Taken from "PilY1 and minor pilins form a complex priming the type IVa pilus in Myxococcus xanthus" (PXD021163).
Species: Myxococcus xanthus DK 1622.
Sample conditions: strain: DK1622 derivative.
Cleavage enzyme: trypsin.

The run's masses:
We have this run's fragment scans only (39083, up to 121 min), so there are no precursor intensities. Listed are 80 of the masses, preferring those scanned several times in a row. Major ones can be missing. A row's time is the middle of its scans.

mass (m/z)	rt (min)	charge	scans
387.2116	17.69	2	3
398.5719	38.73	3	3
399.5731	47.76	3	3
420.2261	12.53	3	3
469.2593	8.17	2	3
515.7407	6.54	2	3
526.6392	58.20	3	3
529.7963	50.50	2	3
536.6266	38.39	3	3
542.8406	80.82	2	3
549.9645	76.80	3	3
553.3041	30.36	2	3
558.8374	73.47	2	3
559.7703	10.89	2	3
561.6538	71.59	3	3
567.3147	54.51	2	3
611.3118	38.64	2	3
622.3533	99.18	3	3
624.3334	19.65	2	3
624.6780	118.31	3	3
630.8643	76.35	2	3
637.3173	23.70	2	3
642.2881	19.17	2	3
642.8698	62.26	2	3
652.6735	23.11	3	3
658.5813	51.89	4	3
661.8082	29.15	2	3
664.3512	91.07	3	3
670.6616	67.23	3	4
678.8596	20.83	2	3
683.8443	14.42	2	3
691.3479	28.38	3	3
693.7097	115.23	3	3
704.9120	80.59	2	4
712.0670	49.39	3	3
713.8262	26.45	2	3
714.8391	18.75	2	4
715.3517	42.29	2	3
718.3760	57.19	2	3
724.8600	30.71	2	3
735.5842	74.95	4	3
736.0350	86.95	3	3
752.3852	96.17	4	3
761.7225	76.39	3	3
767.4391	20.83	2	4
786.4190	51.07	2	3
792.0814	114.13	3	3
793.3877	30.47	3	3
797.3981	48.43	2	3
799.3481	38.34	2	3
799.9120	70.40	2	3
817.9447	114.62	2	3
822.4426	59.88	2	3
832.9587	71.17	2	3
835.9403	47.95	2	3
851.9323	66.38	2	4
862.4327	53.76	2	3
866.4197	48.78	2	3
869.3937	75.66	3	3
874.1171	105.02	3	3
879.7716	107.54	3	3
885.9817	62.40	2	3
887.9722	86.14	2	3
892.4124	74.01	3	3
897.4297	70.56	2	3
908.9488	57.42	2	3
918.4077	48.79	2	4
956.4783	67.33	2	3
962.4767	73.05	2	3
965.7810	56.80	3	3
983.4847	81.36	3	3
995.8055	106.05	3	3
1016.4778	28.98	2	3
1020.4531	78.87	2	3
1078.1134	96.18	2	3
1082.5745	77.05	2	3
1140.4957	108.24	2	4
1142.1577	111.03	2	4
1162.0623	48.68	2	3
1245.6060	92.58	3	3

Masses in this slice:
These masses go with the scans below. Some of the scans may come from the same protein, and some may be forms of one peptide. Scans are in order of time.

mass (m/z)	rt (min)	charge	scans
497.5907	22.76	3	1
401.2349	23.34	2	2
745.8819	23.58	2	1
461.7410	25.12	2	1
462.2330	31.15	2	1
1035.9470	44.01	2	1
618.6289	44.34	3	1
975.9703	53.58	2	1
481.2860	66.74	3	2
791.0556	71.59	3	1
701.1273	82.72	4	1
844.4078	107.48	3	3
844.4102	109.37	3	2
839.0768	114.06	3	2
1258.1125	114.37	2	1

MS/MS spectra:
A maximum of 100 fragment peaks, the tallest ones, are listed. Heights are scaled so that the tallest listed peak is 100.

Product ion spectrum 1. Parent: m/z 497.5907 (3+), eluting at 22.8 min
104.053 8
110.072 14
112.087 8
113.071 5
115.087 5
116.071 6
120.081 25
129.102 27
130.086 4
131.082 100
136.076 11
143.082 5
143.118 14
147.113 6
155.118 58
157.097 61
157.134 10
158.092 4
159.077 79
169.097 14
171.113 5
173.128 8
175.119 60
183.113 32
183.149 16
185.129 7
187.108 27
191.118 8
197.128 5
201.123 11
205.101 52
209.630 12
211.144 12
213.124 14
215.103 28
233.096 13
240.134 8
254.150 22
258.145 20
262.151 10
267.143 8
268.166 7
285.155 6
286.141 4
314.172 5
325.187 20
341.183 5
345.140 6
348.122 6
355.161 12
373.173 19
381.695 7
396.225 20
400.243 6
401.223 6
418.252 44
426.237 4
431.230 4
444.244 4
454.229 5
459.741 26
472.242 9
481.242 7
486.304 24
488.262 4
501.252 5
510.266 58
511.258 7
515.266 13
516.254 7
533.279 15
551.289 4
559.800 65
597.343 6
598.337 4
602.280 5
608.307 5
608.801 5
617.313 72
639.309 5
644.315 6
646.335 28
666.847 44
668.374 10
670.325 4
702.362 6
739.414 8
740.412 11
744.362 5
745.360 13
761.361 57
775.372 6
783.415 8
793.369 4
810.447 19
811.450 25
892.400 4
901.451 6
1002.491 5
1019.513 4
What each peak is:
175.119 → y1 +R
418.252 → y3 +SR
209.630 → y3^2+
533.279 → y4 +D
267.143 → y4^2+
381.695 → y6^2+ +TQ
431.230 → y7^2+ +V
459.741 → y8^2+ +G
510.266 → y9^2+ +T
559.800 → y10^2+ +V
617.313 → y11^2+ +D
666.847 → y12^2+ +V
702.362 → y13^2+ +A
159.077 → b2 +SA
258.145 → b3 +V
373.173 → b4 +D
472.242 → b5 +V
158.092 → y1-17
400.243 → y3-18
401.223 → y3-17
515.266 → y4-18
516.254 → y4-17
644.315 → y5-17
745.360 → y6-17
901.451 → y8-17
1002.491 → y9-17
551.289 → y10-17^2+
608.307 → y11-18^2+
608.801 → y11-17^2+
240.134 → b3-18
355.161 → b4-18
454.229 → b5-18
131.082 → a2
444.244 → a5
129.102 → int GV-28
143.118 → int AV-28
157.097 → int GV
171.113 → int AV
173.128 → int VT-28
183.113 → int VT-18
187.108 → int VD-28
201.123 → int VT
215.103 → int VD
286.141 → int AVD
314.172 → int VDV
345.140 → int TQD
112.087 → immonium R-17
Proposed peptide: SAVDVTGVTQDSRR [99%]

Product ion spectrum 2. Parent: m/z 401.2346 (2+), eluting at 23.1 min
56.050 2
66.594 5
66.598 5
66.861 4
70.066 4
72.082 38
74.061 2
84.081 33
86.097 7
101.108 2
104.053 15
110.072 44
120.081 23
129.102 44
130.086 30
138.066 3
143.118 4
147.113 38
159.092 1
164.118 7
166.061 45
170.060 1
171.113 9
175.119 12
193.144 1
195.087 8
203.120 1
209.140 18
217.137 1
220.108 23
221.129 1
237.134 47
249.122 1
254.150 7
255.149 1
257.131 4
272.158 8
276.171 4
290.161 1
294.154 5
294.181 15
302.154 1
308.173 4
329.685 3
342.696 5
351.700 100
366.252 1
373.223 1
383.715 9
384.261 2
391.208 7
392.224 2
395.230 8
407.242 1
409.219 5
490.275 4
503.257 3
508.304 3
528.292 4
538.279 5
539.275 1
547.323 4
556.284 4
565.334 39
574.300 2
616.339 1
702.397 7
What each peak is:
147.113 → y1 +K
294.181 → y2 +F
395.230 → y3 +T
565.334 → y5 +GL
702.397 → y6 +H
351.700 → y6^2+
237.134 → b2 +VH
294.154 → b3 +G
407.242 → b4 +L
129.102 → y1-18
130.086 → y1-17
276.171 → y2-18
547.323 → y5-18
342.696 → y6-18^2+
490.275 → b5-18
209.140 → a2
392.224 → p-18^2+
143.118 → int GL-28
171.113 → int GL
195.087 → int HG
221.129 → int TF-28
249.122 → int TF
308.173 → int HGL
409.219 → int HGLT
72.082 → immonium V
74.061 → immonium T
84.081 → immonium K-17
86.097 → immonium L/I
101.108 → immonium K
110.072 → immonium H
120.081 → immonium F
Proposed peptide: VHGLTFK [99%]

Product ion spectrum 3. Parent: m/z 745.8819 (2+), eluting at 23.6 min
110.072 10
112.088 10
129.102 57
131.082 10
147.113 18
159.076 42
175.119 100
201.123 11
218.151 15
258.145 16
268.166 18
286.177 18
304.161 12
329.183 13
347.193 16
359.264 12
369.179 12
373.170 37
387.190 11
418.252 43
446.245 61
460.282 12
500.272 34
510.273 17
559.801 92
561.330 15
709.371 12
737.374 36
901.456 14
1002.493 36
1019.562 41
The same neutral mass as scan 1, in a different charge state. Recurring here: that scan's b2, b3, b4, y1, y3 and y10^2+.
What each peak is:
175.119 → y1 +R
418.252 → y3 +SR
559.801 → y10^2+
159.076 → b2 +SA
258.145 → b3 +V
373.170 → b4 +D
901.456 → y8-17
1002.493 → y9-17
131.082 → a2
737.374 → p-17^2+
201.123 → int VT
329.183 → int VTQ
112.088 → immonium R-17
Proposed peptide: SAVDVTGVTQDSRR [90%]

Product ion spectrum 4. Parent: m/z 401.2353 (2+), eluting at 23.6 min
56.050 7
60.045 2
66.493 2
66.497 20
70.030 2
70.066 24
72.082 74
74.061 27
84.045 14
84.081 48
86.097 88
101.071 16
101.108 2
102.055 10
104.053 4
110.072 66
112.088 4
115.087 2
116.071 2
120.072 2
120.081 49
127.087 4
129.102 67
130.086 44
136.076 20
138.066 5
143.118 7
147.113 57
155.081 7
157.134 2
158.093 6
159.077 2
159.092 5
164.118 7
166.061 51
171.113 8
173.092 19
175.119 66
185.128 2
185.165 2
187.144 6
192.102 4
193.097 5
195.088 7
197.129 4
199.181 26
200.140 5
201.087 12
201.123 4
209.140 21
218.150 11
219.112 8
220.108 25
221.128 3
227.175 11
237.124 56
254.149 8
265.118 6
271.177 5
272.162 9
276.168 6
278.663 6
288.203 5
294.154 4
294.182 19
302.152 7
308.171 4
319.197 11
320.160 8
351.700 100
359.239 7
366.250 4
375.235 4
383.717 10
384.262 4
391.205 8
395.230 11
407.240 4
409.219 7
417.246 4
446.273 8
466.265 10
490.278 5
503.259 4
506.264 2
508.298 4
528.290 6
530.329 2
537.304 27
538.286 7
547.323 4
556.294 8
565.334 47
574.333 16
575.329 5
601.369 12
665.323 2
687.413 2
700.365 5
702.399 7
Same precursor as scan 2. Recurring here: scan 2's b3, b4, y1, y2, y3, y5, y6 and y6^2+.
What each peak is:
147.113 → y1 +K
294.182 → y2 +F
395.230 → y3 +T
565.334 → y5 +GL
702.399 → y6 +H
351.700 → y6^2+
294.154 → b3 +VHG
407.240 → b4 +L
508.298 → b5 +T
129.102 → y1-18
130.086 → y1-17
547.323 → y5-18
490.278 → b5-18
209.140 → a2
143.118 → int GL-28
171.113 → int GL
195.088 → int HG
254.149 → int GLT-18
272.162 → int GLT
308.171 → int HGL
409.219 → int HGLT
72.082 → immonium V
74.061 → immonium T
84.081 → immonium K-17
86.097 → immonium L/I
101.108 → immonium K
110.072 → immonium H
120.081 → immonium F
Proposed peptide: VHGLTFK [99%]

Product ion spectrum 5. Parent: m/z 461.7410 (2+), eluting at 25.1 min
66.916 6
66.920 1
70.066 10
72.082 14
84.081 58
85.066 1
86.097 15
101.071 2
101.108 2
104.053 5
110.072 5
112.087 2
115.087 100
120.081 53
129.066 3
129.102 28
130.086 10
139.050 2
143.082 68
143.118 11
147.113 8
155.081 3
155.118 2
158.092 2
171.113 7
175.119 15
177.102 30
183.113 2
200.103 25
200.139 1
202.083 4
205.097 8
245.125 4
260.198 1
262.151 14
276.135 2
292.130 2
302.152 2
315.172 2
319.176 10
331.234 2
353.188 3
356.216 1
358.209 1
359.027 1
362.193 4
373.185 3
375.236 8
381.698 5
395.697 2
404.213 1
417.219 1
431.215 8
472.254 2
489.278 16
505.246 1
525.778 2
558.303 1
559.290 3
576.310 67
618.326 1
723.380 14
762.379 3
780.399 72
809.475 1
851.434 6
What each peak is:
175.119 → y1 +R
262.151 → y2 +S
375.236 → y3 +L
489.278 → y4 +N
576.310 → y5 +S
723.380 → y6 +F
362.193 → y6^2+
780.399 → y7 +G
851.434 → y8 +A
143.082 → b2 +AA
200.103 → b3 +G
158.092 → y1-17
245.125 → y2-17
358.209 → y3-17
472.254 → y4-17
558.303 → y5-18
353.188 → y6-18^2+
381.698 → y7-18^2+
417.219 → y8-18^2+
115.087 → a2
101.071 → int AG-28
129.066 → int AG
177.102 → int GF-28
202.083 → int SN
205.097 → int GF
276.135 → int AGF
292.130 → int GFS
86.097 → immonium L/I
112.087 → immonium R-17
120.081 → immonium F
Proposed peptide: AAGFSNLSR [99%]

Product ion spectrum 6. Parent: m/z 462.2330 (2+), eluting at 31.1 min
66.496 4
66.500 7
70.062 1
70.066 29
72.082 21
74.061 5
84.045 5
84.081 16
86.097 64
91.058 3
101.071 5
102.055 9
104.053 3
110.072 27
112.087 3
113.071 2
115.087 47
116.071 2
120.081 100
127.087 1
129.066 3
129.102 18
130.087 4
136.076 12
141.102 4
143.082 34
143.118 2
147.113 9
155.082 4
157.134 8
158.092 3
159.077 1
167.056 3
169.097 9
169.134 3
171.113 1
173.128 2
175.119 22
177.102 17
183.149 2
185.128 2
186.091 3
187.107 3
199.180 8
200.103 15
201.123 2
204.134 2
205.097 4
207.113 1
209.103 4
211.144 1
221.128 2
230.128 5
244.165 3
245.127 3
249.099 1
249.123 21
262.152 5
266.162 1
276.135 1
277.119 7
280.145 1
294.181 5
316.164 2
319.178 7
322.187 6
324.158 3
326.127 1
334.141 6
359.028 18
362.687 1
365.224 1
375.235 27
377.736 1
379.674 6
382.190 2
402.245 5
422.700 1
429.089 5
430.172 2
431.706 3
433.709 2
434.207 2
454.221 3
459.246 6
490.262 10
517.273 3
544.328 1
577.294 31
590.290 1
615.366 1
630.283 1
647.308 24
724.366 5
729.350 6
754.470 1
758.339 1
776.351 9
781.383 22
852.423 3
Compared with scan 5, this peptide measures about 0.98 Da heavier. The peaks in common include that scan's b2, b3, y1, y2 and y3. Moved by the same mass, divided by the ion's charge: that scan's y4 to 490.262, y5 to 577.294, y6 to 724.366, y6^2+ to 362.687, y7 to 781.383.
What each peak is:
175.119 → y1 +R
262.152 → y2 +S
375.235 → y3 +L
490.262 → y4 +N(deam)
577.294 → y5 +S
724.366 → y6 +F
362.687 → y6^2+
781.383 → y7 +G
852.423 → y8 +A
143.082 → b2 +AA
200.103 → b3 +G
434.207 → b5 +FS
158.092 → y1-17
245.127 → y2-17
280.145 → y5-18^2+
382.190 → y7-18^2+
115.087 → a2
101.071 → int AG-28
129.066 → int AG
173.128 → int LS-28
177.102 → int GF-28
201.123 → int LS
205.097 → int GF
276.135 → int AGF
86.097 → immonium L/I
112.087 → immonium R-17
120.081 → immonium F
Proposed peptide: AAGFSN(deam)LSR [99%]

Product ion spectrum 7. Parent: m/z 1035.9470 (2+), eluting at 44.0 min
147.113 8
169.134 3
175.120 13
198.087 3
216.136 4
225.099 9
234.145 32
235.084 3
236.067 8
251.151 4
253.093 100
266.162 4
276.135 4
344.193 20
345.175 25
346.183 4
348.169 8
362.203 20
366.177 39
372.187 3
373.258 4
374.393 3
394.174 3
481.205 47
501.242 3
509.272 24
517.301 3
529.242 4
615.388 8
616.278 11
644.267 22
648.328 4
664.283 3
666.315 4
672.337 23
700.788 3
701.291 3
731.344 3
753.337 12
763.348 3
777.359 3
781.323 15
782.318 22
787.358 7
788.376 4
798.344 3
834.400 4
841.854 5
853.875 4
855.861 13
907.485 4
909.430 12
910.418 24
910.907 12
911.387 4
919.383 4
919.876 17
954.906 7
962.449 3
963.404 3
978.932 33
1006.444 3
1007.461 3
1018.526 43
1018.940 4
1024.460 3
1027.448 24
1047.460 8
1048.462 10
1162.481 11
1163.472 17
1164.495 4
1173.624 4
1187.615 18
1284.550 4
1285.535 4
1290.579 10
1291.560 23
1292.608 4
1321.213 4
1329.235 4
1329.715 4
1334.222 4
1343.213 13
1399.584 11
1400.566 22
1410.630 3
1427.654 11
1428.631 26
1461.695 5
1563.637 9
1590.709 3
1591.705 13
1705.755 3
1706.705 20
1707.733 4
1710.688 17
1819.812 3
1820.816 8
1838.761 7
What each peak is:
147.113 → y1 +K
234.145 → y2 +S
362.203 → y3 +Q
509.272 → y4 +F
672.337 → y5 +Y
787.358 → y6 +D
1047.460 → y8 +ME
1162.481 → y9 +D
1290.579 → y10 +K
1427.654 → y11 +H
1590.709 → y12 +Y
253.093 → b2 +DH
366.177 → b3 +L
481.205 → b4 +D
644.267 → b5 +Y
781.323 → b6 +H
909.430 → b7 +K
1024.460 → b8 +D
1284.550 → b10 +ME
1399.584 → b11 +D
919.383 → b14^2+ +YFQ
216.136 → y2-18
344.193 → y3-18
345.175 → y3-17
235.084 → b2-18
348.169 → b3-18
1006.444 → b8-18
225.099 → a2
616.278 → a5
753.337 → a6
1027.448 → p-17^2+
251.151 → int HL
266.162 → int HK
276.135 → int FQ
529.242 → int HLDY
1048.462 → y8 M+1
Proposed peptide: DHLDYHKDMEDYFQSK [99%]

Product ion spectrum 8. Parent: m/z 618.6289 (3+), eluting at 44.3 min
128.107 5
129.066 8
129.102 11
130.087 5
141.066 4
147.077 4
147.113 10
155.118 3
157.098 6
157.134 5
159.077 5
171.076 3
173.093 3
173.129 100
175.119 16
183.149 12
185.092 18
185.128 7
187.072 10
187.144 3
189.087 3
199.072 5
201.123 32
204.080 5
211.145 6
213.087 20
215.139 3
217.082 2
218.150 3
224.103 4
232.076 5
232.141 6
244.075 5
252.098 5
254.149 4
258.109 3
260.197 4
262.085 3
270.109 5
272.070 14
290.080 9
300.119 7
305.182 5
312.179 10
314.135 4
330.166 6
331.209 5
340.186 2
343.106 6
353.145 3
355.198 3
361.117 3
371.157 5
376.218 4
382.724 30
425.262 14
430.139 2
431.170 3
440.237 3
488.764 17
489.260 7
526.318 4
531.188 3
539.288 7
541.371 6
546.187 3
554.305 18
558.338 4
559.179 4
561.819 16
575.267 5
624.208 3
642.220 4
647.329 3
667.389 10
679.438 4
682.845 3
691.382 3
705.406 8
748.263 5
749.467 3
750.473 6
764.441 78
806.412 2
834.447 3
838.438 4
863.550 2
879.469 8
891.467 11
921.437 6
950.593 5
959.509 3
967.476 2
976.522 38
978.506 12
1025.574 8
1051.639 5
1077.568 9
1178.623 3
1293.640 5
What each peak is:
175.119 → y1 +R
312.179 → y2 +H
425.262 → y3 +L
554.305 → y4 +E
667.389 → y5 +L
764.441 → y6 +P
382.724 → y6^2+
879.469 → y7 +D
440.237 → y7^2+
976.522 → y8 +P
488.764 → y8^2+
1077.568 → y9 +T
539.288 → y9^2+
1178.623 → y10 +T
1293.640 → y11 +N(deam)
647.329 → y11^2+
682.845 → y12^2+ +A
201.123 → b2 +TV
330.166 → b3 +E
173.129 → a2
159.077 → int AN(deam)-28
183.149 → int PL-28
185.092 → int PD-28
187.072 → int AN(deam)
189.087 → int N(deam)T-28
199.072 → int N(deam)T-18
204.080 → int C(cam)A-28
211.145 → int PL
213.087 → int PD
217.082 → int N(deam)T
232.076 → int C(cam)A
262.085 → int EC(cam)-28
272.070 → int EC(cam)-18
290.080 → int EC(cam)
314.135 → int TPD
340.186 → int PLE
343.106 → int EC(cam)A-18
361.117 → int EC(cam)A
Proposed peptide: TVEC(cam)AN(deam)TTPDPLELHR [99%]

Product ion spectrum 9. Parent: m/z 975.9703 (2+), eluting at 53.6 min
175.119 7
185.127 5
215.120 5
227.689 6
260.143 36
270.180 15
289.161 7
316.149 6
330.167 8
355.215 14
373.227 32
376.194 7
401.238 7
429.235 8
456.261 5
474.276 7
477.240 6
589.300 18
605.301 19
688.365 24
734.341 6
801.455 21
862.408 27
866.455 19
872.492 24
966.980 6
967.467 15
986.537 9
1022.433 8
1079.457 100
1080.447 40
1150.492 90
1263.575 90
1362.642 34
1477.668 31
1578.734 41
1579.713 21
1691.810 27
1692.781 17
What each peak is:
175.119 → y1 +R
289.161 → y3 +GG
376.194 → y4 +S
477.240 → y5 +T
605.301 → y6 +Q
734.341 → y7 +E
862.408 → y9 +GA
1022.433 → y10 +C(cam)
1079.457 → y11 +G
1150.492 → y12 +A
1263.575 → y13 +L
1362.642 → y14 +V
1477.668 → y15 +D
1578.734 → y16 +T
1691.810 → y17 +L
260.143 → b2 +MK
373.227 → b3 +L
474.276 → b4 +T
589.300 → b5 +D
688.365 → b6 +V
801.455 → b7 +L
872.492 → b8 +A
355.215 → b3-18
456.261 → b4-18
967.467 → p-17^2+
185.127 → int LA
316.149 → int TDV
330.167 → int LTD
429.235 → int LTDV
Proposed peptide: MKLTDVLAGC(cam)GAEQTSGGR [99%]

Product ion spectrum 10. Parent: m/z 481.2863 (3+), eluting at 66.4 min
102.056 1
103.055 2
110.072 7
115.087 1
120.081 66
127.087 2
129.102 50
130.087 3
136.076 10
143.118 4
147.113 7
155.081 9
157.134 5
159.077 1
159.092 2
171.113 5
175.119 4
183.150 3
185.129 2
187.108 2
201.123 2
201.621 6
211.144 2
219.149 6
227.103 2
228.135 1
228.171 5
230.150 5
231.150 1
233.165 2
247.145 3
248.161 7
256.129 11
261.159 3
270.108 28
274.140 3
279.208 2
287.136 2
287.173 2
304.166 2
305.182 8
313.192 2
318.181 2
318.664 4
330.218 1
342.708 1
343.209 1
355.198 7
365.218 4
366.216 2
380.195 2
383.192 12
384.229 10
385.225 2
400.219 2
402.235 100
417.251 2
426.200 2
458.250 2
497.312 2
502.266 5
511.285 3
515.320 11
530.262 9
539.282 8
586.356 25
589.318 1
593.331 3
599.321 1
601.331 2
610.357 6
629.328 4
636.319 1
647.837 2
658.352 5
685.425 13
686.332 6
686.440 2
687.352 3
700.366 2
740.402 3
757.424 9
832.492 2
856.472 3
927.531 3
What each peak is:
147.113 → y1 +K
248.161 → y2 +T
305.182 → y3 +G
402.235 → y4 +P
201.621 → y4^2+
515.320 → y5 +I
586.356 → y6 +A
685.425 → y7 +V
832.492 → y8 +F
228.171 → b2 +VK
610.357 → b6
757.424 → b7 +F
927.531 → b9 +VA
129.102 → y1-18
130.087 → y1-17
230.150 → y2-18
287.173 → y3-18
384.229 → y4-18
497.312 → y5-18
211.144 → b2-17
365.218 → b4-17
593.331 → b6-17
740.402 → b7-17
127.087 → int PG-28
143.118 → int VA-28
155.081 → int PG
157.134 → int AI-28
159.077 → int GT
171.113 → int VA
185.129 → int AI
219.149 → int FV-28
233.165 → int LF-28
247.145 → int FV
256.129 → int PGT
261.159 → int LF
270.108 → int PGD
318.181 → int FVA
383.192 → int PGDL
530.262 → int PGDLF
629.328 → int PGDLFV
120.081 → immonium F
Proposed peptide: VKPGDLFVAIPGTK [99%]

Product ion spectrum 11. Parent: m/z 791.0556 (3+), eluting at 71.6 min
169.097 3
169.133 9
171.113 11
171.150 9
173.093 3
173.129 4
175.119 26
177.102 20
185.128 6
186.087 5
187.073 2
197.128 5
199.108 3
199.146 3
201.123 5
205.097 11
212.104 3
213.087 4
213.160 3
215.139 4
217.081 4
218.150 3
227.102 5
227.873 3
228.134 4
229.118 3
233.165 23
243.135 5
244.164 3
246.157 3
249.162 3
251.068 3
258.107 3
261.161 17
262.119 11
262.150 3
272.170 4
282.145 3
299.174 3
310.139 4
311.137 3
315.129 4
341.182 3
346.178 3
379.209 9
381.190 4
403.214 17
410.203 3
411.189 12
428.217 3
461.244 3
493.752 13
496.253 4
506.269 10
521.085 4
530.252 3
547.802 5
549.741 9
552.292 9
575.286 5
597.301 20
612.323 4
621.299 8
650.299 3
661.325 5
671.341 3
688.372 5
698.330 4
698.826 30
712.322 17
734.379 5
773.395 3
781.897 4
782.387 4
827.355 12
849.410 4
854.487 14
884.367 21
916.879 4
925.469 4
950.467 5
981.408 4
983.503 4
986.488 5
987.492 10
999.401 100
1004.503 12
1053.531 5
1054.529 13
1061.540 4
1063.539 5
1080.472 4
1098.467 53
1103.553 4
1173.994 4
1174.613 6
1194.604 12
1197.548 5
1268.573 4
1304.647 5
What each peak is:
175.119 → y1 +R
262.150 → y2 +S
496.253 → y4 +YA
597.301 → y5 +T
712.322 → y6 +D
827.355 → y7 +D
884.367 → y8 +G
999.401 → y9 +N(deam)
1098.467 → y10 +V
549.741 → y10^2+
1197.548 → y11 +V
1268.573 → y12 +A
261.161 → b2 +LF
461.244 → b4 +AE
575.286 → b5 +N
688.372 → b6 +L
1004.503 → b10
1103.553 → b11 +V
1174.613 → b12 +A
981.408 → y9-18
1080.472 → y10-18
671.341 → b6-17
986.488 → b10-18
987.492 → b10-17
233.165 → a2
171.113 → int VA
171.150 → int VV-28
173.093 → int AT
173.129 → int LS-28
199.146 → int VV
201.123 → int LS
217.081 → int DT
228.134 → int NL
315.129 → int AEN
428.217 → int AENL
Proposed peptide: LFAENLSATGVAVVN(deam)GDDTYASR [99%]

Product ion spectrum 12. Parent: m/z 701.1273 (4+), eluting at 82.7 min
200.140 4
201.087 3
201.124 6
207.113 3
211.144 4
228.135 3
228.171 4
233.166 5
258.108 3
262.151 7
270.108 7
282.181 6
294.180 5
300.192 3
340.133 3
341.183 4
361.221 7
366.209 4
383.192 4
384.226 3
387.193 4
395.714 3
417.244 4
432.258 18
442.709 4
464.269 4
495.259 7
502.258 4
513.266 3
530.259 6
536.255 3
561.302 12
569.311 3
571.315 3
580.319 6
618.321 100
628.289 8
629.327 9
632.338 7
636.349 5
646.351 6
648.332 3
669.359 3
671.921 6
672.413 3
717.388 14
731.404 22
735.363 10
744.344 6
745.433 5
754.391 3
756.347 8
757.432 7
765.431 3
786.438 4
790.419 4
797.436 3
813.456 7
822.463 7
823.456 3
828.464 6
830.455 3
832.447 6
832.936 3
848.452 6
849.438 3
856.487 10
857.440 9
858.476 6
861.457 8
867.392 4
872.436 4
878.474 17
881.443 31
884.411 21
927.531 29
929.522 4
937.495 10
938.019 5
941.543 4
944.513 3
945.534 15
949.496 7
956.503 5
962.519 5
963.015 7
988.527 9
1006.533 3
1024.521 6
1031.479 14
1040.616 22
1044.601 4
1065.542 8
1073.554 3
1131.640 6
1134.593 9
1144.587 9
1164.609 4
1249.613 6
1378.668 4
Against scan 10, the neutral mass is about 1359.64 Da heavier. The peaks in common include scan 10's b2, b7 and b9. Shifted by that mass, divided by the ion's charge: that scan's y4^2+ to 881.443 (y17^2+ here).
What each peak is:
262.151 → y2 +SR
361.221 → y3 +V
432.258 → y4 +A
561.302 → y5 +E
618.321 → y6 +G
731.404 → y7 +I
366.209 → y7^2+
878.474 → y8 +F
1006.533 → y9 +Q
1134.593 → y11 +GA
1249.613 → y12 +D
1378.668 → y13 +E
881.443 → y17^2+
228.171 → b2 +VK
757.432 → b7
856.487 → b8 +V
927.531 → b9 +A
464.269 → b9^2+
1040.616 → b10 +I
962.519 → b19^2+
861.457 → y8-17
988.527 → y9-18
495.259 → y9-17^2+
872.436 → y17-18^2+
1144.587 → y22-17^2+
211.144 → b2-17
201.087 → int EA
258.108 → int GEA
270.108 → int PGD
282.181 → int AIP
383.192 → int PGDL
384.226 → int PGTK
513.266 → int PGTKE
530.259 → int PGDLF
629.327 → int PGDLFV
963.015 → b19^2+ M+1
Proposed peptide: VKPGDLFVAIPGTKEDGAQFIGEAVSR [99%]

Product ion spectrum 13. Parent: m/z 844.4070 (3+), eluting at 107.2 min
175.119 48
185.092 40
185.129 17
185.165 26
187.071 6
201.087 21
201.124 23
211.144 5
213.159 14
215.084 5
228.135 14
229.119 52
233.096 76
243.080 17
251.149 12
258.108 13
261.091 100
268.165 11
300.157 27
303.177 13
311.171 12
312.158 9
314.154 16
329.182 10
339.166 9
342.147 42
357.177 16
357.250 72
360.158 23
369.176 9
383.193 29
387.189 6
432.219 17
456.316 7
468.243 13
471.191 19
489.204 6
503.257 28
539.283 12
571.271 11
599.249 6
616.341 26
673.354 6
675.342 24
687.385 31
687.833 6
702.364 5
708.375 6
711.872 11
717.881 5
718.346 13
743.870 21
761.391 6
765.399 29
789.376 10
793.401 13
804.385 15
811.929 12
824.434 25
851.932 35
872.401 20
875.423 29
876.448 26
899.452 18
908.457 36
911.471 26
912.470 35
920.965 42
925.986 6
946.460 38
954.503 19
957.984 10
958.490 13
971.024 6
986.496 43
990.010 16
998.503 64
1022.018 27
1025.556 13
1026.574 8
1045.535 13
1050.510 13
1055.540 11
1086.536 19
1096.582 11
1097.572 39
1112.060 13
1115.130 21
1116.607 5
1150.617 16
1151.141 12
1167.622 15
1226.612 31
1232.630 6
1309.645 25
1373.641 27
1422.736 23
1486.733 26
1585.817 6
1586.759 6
What each peak is:
175.119 → y1 +R
432.219 → y3 +QE
503.257 → y4 +A
616.341 → y5 +L
687.385 → y6 +A
824.434 → y7 +H
911.471 → y8 +S
998.503 → y9 +S
1097.572 → y10 +V
1226.612 → y11 +E
1373.641 → y12 +M(ox)
1486.733 → y13 +I
743.870 → y13^2+
1585.817 → y14 +V
793.401 → y14^2+
908.457 → y16^2+ +ET
957.984 → y17^2+ +V
986.496 → y18^2+ +G
1022.018 → y19^2+ +A
1086.536 → y20^2+ +E
261.091 → b2 +EM
360.158 → b3 +V
489.204 → b4 +E
1050.510 → b20^2+
300.157 → y5-17^2+
1309.645 → y12-64
1422.736 → y13-64
711.872 → y13-64^2+
876.448 → y16-64^2+
899.452 → y16-18^2+
925.986 → y17-64^2+
990.010 → y19-64^2+
243.080 → b2-18
342.147 → b3-18
471.191 → b4-18
599.249 → b6-18
233.096 → a2
185.129 → int AL
185.165 → int VI-28
201.087 → int EA
201.124 → int TV
213.159 → int VI
228.135 → int AGV
229.119 → int VE
258.108 → int QE
357.177 → int VEAG
387.189 → int GVET
958.490 → y17^2+ M+1
Proposed peptide: EMVEAGVETVIM(ox)EVSSHALAQER [99%]

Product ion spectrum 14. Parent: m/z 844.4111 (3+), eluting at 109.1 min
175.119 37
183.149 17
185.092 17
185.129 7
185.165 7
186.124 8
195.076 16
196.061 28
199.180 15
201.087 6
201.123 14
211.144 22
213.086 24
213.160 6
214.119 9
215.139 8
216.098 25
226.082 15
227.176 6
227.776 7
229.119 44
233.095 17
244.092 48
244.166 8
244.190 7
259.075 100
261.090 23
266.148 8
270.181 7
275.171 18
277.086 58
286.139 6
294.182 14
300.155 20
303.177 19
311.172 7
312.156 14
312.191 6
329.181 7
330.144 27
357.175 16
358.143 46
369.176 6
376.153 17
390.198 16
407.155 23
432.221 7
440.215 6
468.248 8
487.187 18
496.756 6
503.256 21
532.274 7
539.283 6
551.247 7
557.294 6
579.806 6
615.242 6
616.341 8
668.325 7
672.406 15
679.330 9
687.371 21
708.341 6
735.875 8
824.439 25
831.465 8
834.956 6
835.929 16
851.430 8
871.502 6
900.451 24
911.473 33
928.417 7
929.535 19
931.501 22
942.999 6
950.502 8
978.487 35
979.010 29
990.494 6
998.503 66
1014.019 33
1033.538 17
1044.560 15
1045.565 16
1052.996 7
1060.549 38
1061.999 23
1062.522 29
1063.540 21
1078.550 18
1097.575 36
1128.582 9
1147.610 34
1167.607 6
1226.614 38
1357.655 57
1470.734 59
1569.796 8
The same precursor as scan 13, but 2 min later. A modification may sit on another residue here, which would move the fragments between the two sites. The peaks in common include that scan's y4, y5, y6, y7, y8, y9, y10 and y11.
What each peak is:
175.119 → y1 +R
432.221 → y3 +QE
503.256 → y4 +A
616.341 → y5 +L
687.371 → y6 +A
824.439 → y7 +H
911.473 → y8 +S
998.503 → y9 +S
1097.575 → y10 +V
1226.614 → y11 +E
1357.655 → y12 +M
679.330 → y12^2+
1470.734 → y13 +I
735.875 → y13^2+
1569.796 → y14 +V
835.929 → y15^2+ +T
900.451 → y16^2+ +E
978.487 → y18^2+ +GV
1014.019 → y19^2+ +A
1078.550 → y20^2+ +E
277.086 → b2 +EM(ox)
376.153 → b3 +V
213.086 → b2-64
259.075 → b2-18
312.156 → b3-64
358.143 → b3-18
487.187 → b4-18
615.242 → b6-18
668.325 → b7-64
185.129 → int AL
185.165 → int VI-28
201.087 → int EA
201.123 → int TV
213.160 → int VI
229.119 → int VE
233.095 → int ME-28
261.090 → int ME
286.139 → int GVE
300.155 → int VEA
357.175 → int VEAG
Proposed peptide: EM(ox)VEAGVETVIMEVSSHALAQER [99%]

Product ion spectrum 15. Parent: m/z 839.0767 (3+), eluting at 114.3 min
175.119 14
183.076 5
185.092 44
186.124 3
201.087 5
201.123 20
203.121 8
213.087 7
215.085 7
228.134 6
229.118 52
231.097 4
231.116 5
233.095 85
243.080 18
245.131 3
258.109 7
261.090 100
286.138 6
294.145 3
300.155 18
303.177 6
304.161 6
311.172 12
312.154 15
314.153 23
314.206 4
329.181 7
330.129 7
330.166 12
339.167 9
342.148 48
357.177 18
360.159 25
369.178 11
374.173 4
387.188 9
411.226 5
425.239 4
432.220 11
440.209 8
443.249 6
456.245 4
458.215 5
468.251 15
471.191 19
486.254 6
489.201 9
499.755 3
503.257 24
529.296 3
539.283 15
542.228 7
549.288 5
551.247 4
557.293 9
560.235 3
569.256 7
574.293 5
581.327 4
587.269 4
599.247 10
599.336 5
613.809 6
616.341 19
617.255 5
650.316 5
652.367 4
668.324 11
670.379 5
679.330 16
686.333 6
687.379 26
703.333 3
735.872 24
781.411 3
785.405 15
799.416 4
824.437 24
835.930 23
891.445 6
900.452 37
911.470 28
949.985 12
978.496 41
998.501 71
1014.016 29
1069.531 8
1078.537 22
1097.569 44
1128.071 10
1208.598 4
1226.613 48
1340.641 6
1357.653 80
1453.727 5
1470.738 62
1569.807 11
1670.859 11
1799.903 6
Compared with scan 13, this peptide measures about 15.99 Da lighter. Recurring here: that scan's y4, y5, y6, y7, y8, y9, y10 and y11. Moved by the same mass, divided by the ion's charge: that scan's y12 to 1357.653, y13 to 1470.738, y13^2+ to 735.872, y14 to 1569.807, y14^2+ to 785.405.
What each peak is:
175.119 → y1 +R
304.161 → y2 +E
432.220 → y3 +Q
503.257 → y4 +A
616.341 → y5 +L
687.379 → y6 +A
824.437 → y7 +H
911.470 → y8 +S
998.501 → y9 +S
499.755 → y9^2+
1097.569 → y10 +V
549.288 → y10^2+
1226.613 → y11 +E
613.809 → y11^2+
1357.653 → y12 +M
679.330 → y12^2+
1470.738 → y13 +I
735.872 → y13^2+
1569.807 → y14 +V
785.405 → y14^2+
1670.859 → y15 +T
835.930 → y15^2+
1799.903 → y16 +E
900.452 → y16^2+
949.985 → y17^2+ +V
978.496 → y18^2+ +G
1014.016 → y19^2+ +A
1078.537 → y20^2+ +E
1128.071 → y21^2+ +V
261.090 → b2 +EM
360.159 → b3 +V
489.201 → b4 +E
560.235 → b5 +A
617.255 → b6 +G
1208.598 → y11-18
891.445 → y16-18^2+
1069.531 → y20-18^2+
243.080 → b2-18
342.148 → b3-18
471.191 → b4-18
542.228 → b5-18
599.247 → b6-18
233.095 → a2
183.076 → int EA-18
201.087 → int EA
201.123 → int TV
203.121 → int MV-28
213.087 → int ET-18
228.134 → int AGV
229.118 → int VE
231.097 → int ET
231.116 → int MV
245.131 → int IM
258.109 → int QE
286.138 → int GVE
300.155 → int VEA
312.154 → int VET-18
314.206 → int TVI
330.166 → int VET
357.177 → int VEAG
374.173 → int IME
387.188 → int GVET
443.249 → int ETVI
Proposed peptide: EMVEAGVETVIMEVSSHALAQER [99%]

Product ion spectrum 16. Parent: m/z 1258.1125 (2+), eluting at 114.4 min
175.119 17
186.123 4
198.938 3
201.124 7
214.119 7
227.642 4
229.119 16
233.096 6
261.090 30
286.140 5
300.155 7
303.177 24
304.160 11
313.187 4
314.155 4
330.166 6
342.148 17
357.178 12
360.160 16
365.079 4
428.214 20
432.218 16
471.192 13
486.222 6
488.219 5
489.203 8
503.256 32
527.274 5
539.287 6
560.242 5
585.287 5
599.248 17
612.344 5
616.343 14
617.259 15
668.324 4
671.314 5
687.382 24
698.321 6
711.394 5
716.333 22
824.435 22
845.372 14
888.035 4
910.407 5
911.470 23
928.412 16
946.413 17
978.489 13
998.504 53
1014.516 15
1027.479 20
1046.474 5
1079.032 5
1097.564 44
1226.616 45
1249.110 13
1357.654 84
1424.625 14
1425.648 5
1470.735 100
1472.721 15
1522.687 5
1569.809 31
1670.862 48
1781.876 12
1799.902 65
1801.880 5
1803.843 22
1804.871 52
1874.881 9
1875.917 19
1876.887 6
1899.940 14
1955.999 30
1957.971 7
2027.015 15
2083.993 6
Same neutral mass as scan 15, at another charge and at about the same time. Recurring here: scan 15's y10, y11, y12, y13, y14, y15, y16 and y18^2+.
What each peak is:
175.119 → y1 +R
304.160 → y2 +E
432.218 → y3 +Q
503.256 → y4 +A
616.343 → y5 +L
687.382 → y6 +A
824.435 → y7 +H
911.470 → y8 +S
998.504 → y9 +S
1097.564 → y10 +V
1226.616 → y11 +E
1357.654 → y12 +M
1470.735 → y13 +I
1569.809 → y14 +V
1670.862 → y15 +T
1799.902 → y16 +E
1955.999 → y18 +GV
978.489 → y18^2+
2027.015 → y19 +A
261.090 → b2 +EM
360.160 → b3 +V
489.203 → b4 +E
560.242 → b5 +A
617.259 → b6 +G
716.333 → b7 +V
845.372 → b8 +E
946.413 → b9 +T
2083.993 → b20
486.222 → y4-17
1781.876 → y16-18
342.148 → b3-18
471.192 → b4-18
599.248 → b6-18
698.321 → b7-18
928.412 → b9-18
1027.479 → b10-18
233.096 → a2
1249.110 → p-18^2+
201.124 → int TV
229.119 → int VE
286.140 → int GVE
300.155 → int VEA
313.187 → int LAQ
330.166 → int VET
357.178 → int VEAG
Proposed peptide: EMVEAGVETVIMEVSSHALAQER [99%]

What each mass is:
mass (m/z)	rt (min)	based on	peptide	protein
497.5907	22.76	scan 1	SAVDVTGVTQDSRR	murE
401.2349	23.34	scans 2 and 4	VHGLTFK	murE
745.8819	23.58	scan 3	SAVDVTGVTQDSRR	murE
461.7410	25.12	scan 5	AAGFSNLSR	murE
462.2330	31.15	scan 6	AAGFSN(deam)LSR	murE
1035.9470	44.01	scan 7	DHLDYHKDMEDYFQSK	murE
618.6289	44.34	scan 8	TVEC(cam)AN(deam)TTPDPLELHR	murE
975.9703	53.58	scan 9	MKLTDVLAGC(cam)GAEQTSGGR	murE
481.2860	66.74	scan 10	VKPGDLFVAIPGTK	murE
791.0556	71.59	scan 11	LFAENLSATGVAVVN(deam)GDDTYASR	murE
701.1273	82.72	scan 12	VKPGDLFVAIPGTKEDGAQFIGEAVSR	murE
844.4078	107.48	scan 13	EMVEAGVETVIM(ox)EVSSHALAQER	murE
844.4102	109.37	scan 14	EM(ox)VEAGVETVIMEVSSHALAQER	murE
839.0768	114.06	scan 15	EMVEAGVETVIMEVSSHALAQER	murE
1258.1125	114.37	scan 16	EMVEAGVETVIMEVSSHALAQER	murE

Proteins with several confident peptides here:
- Scans 1, 2, 3, 4, 5, 6, 7, 8, 9, 10, 11, 12, 13, 14, 15 and 16: 10 peptides of UDP-N-acetylmuramoyl-L-alanyl-D-glutamate--2,6-diaminopimelate ligase (murE, Q1D0S5). These scans cover residues 1-60, 146-161, 165-219 and 222-244 of its 507 residues.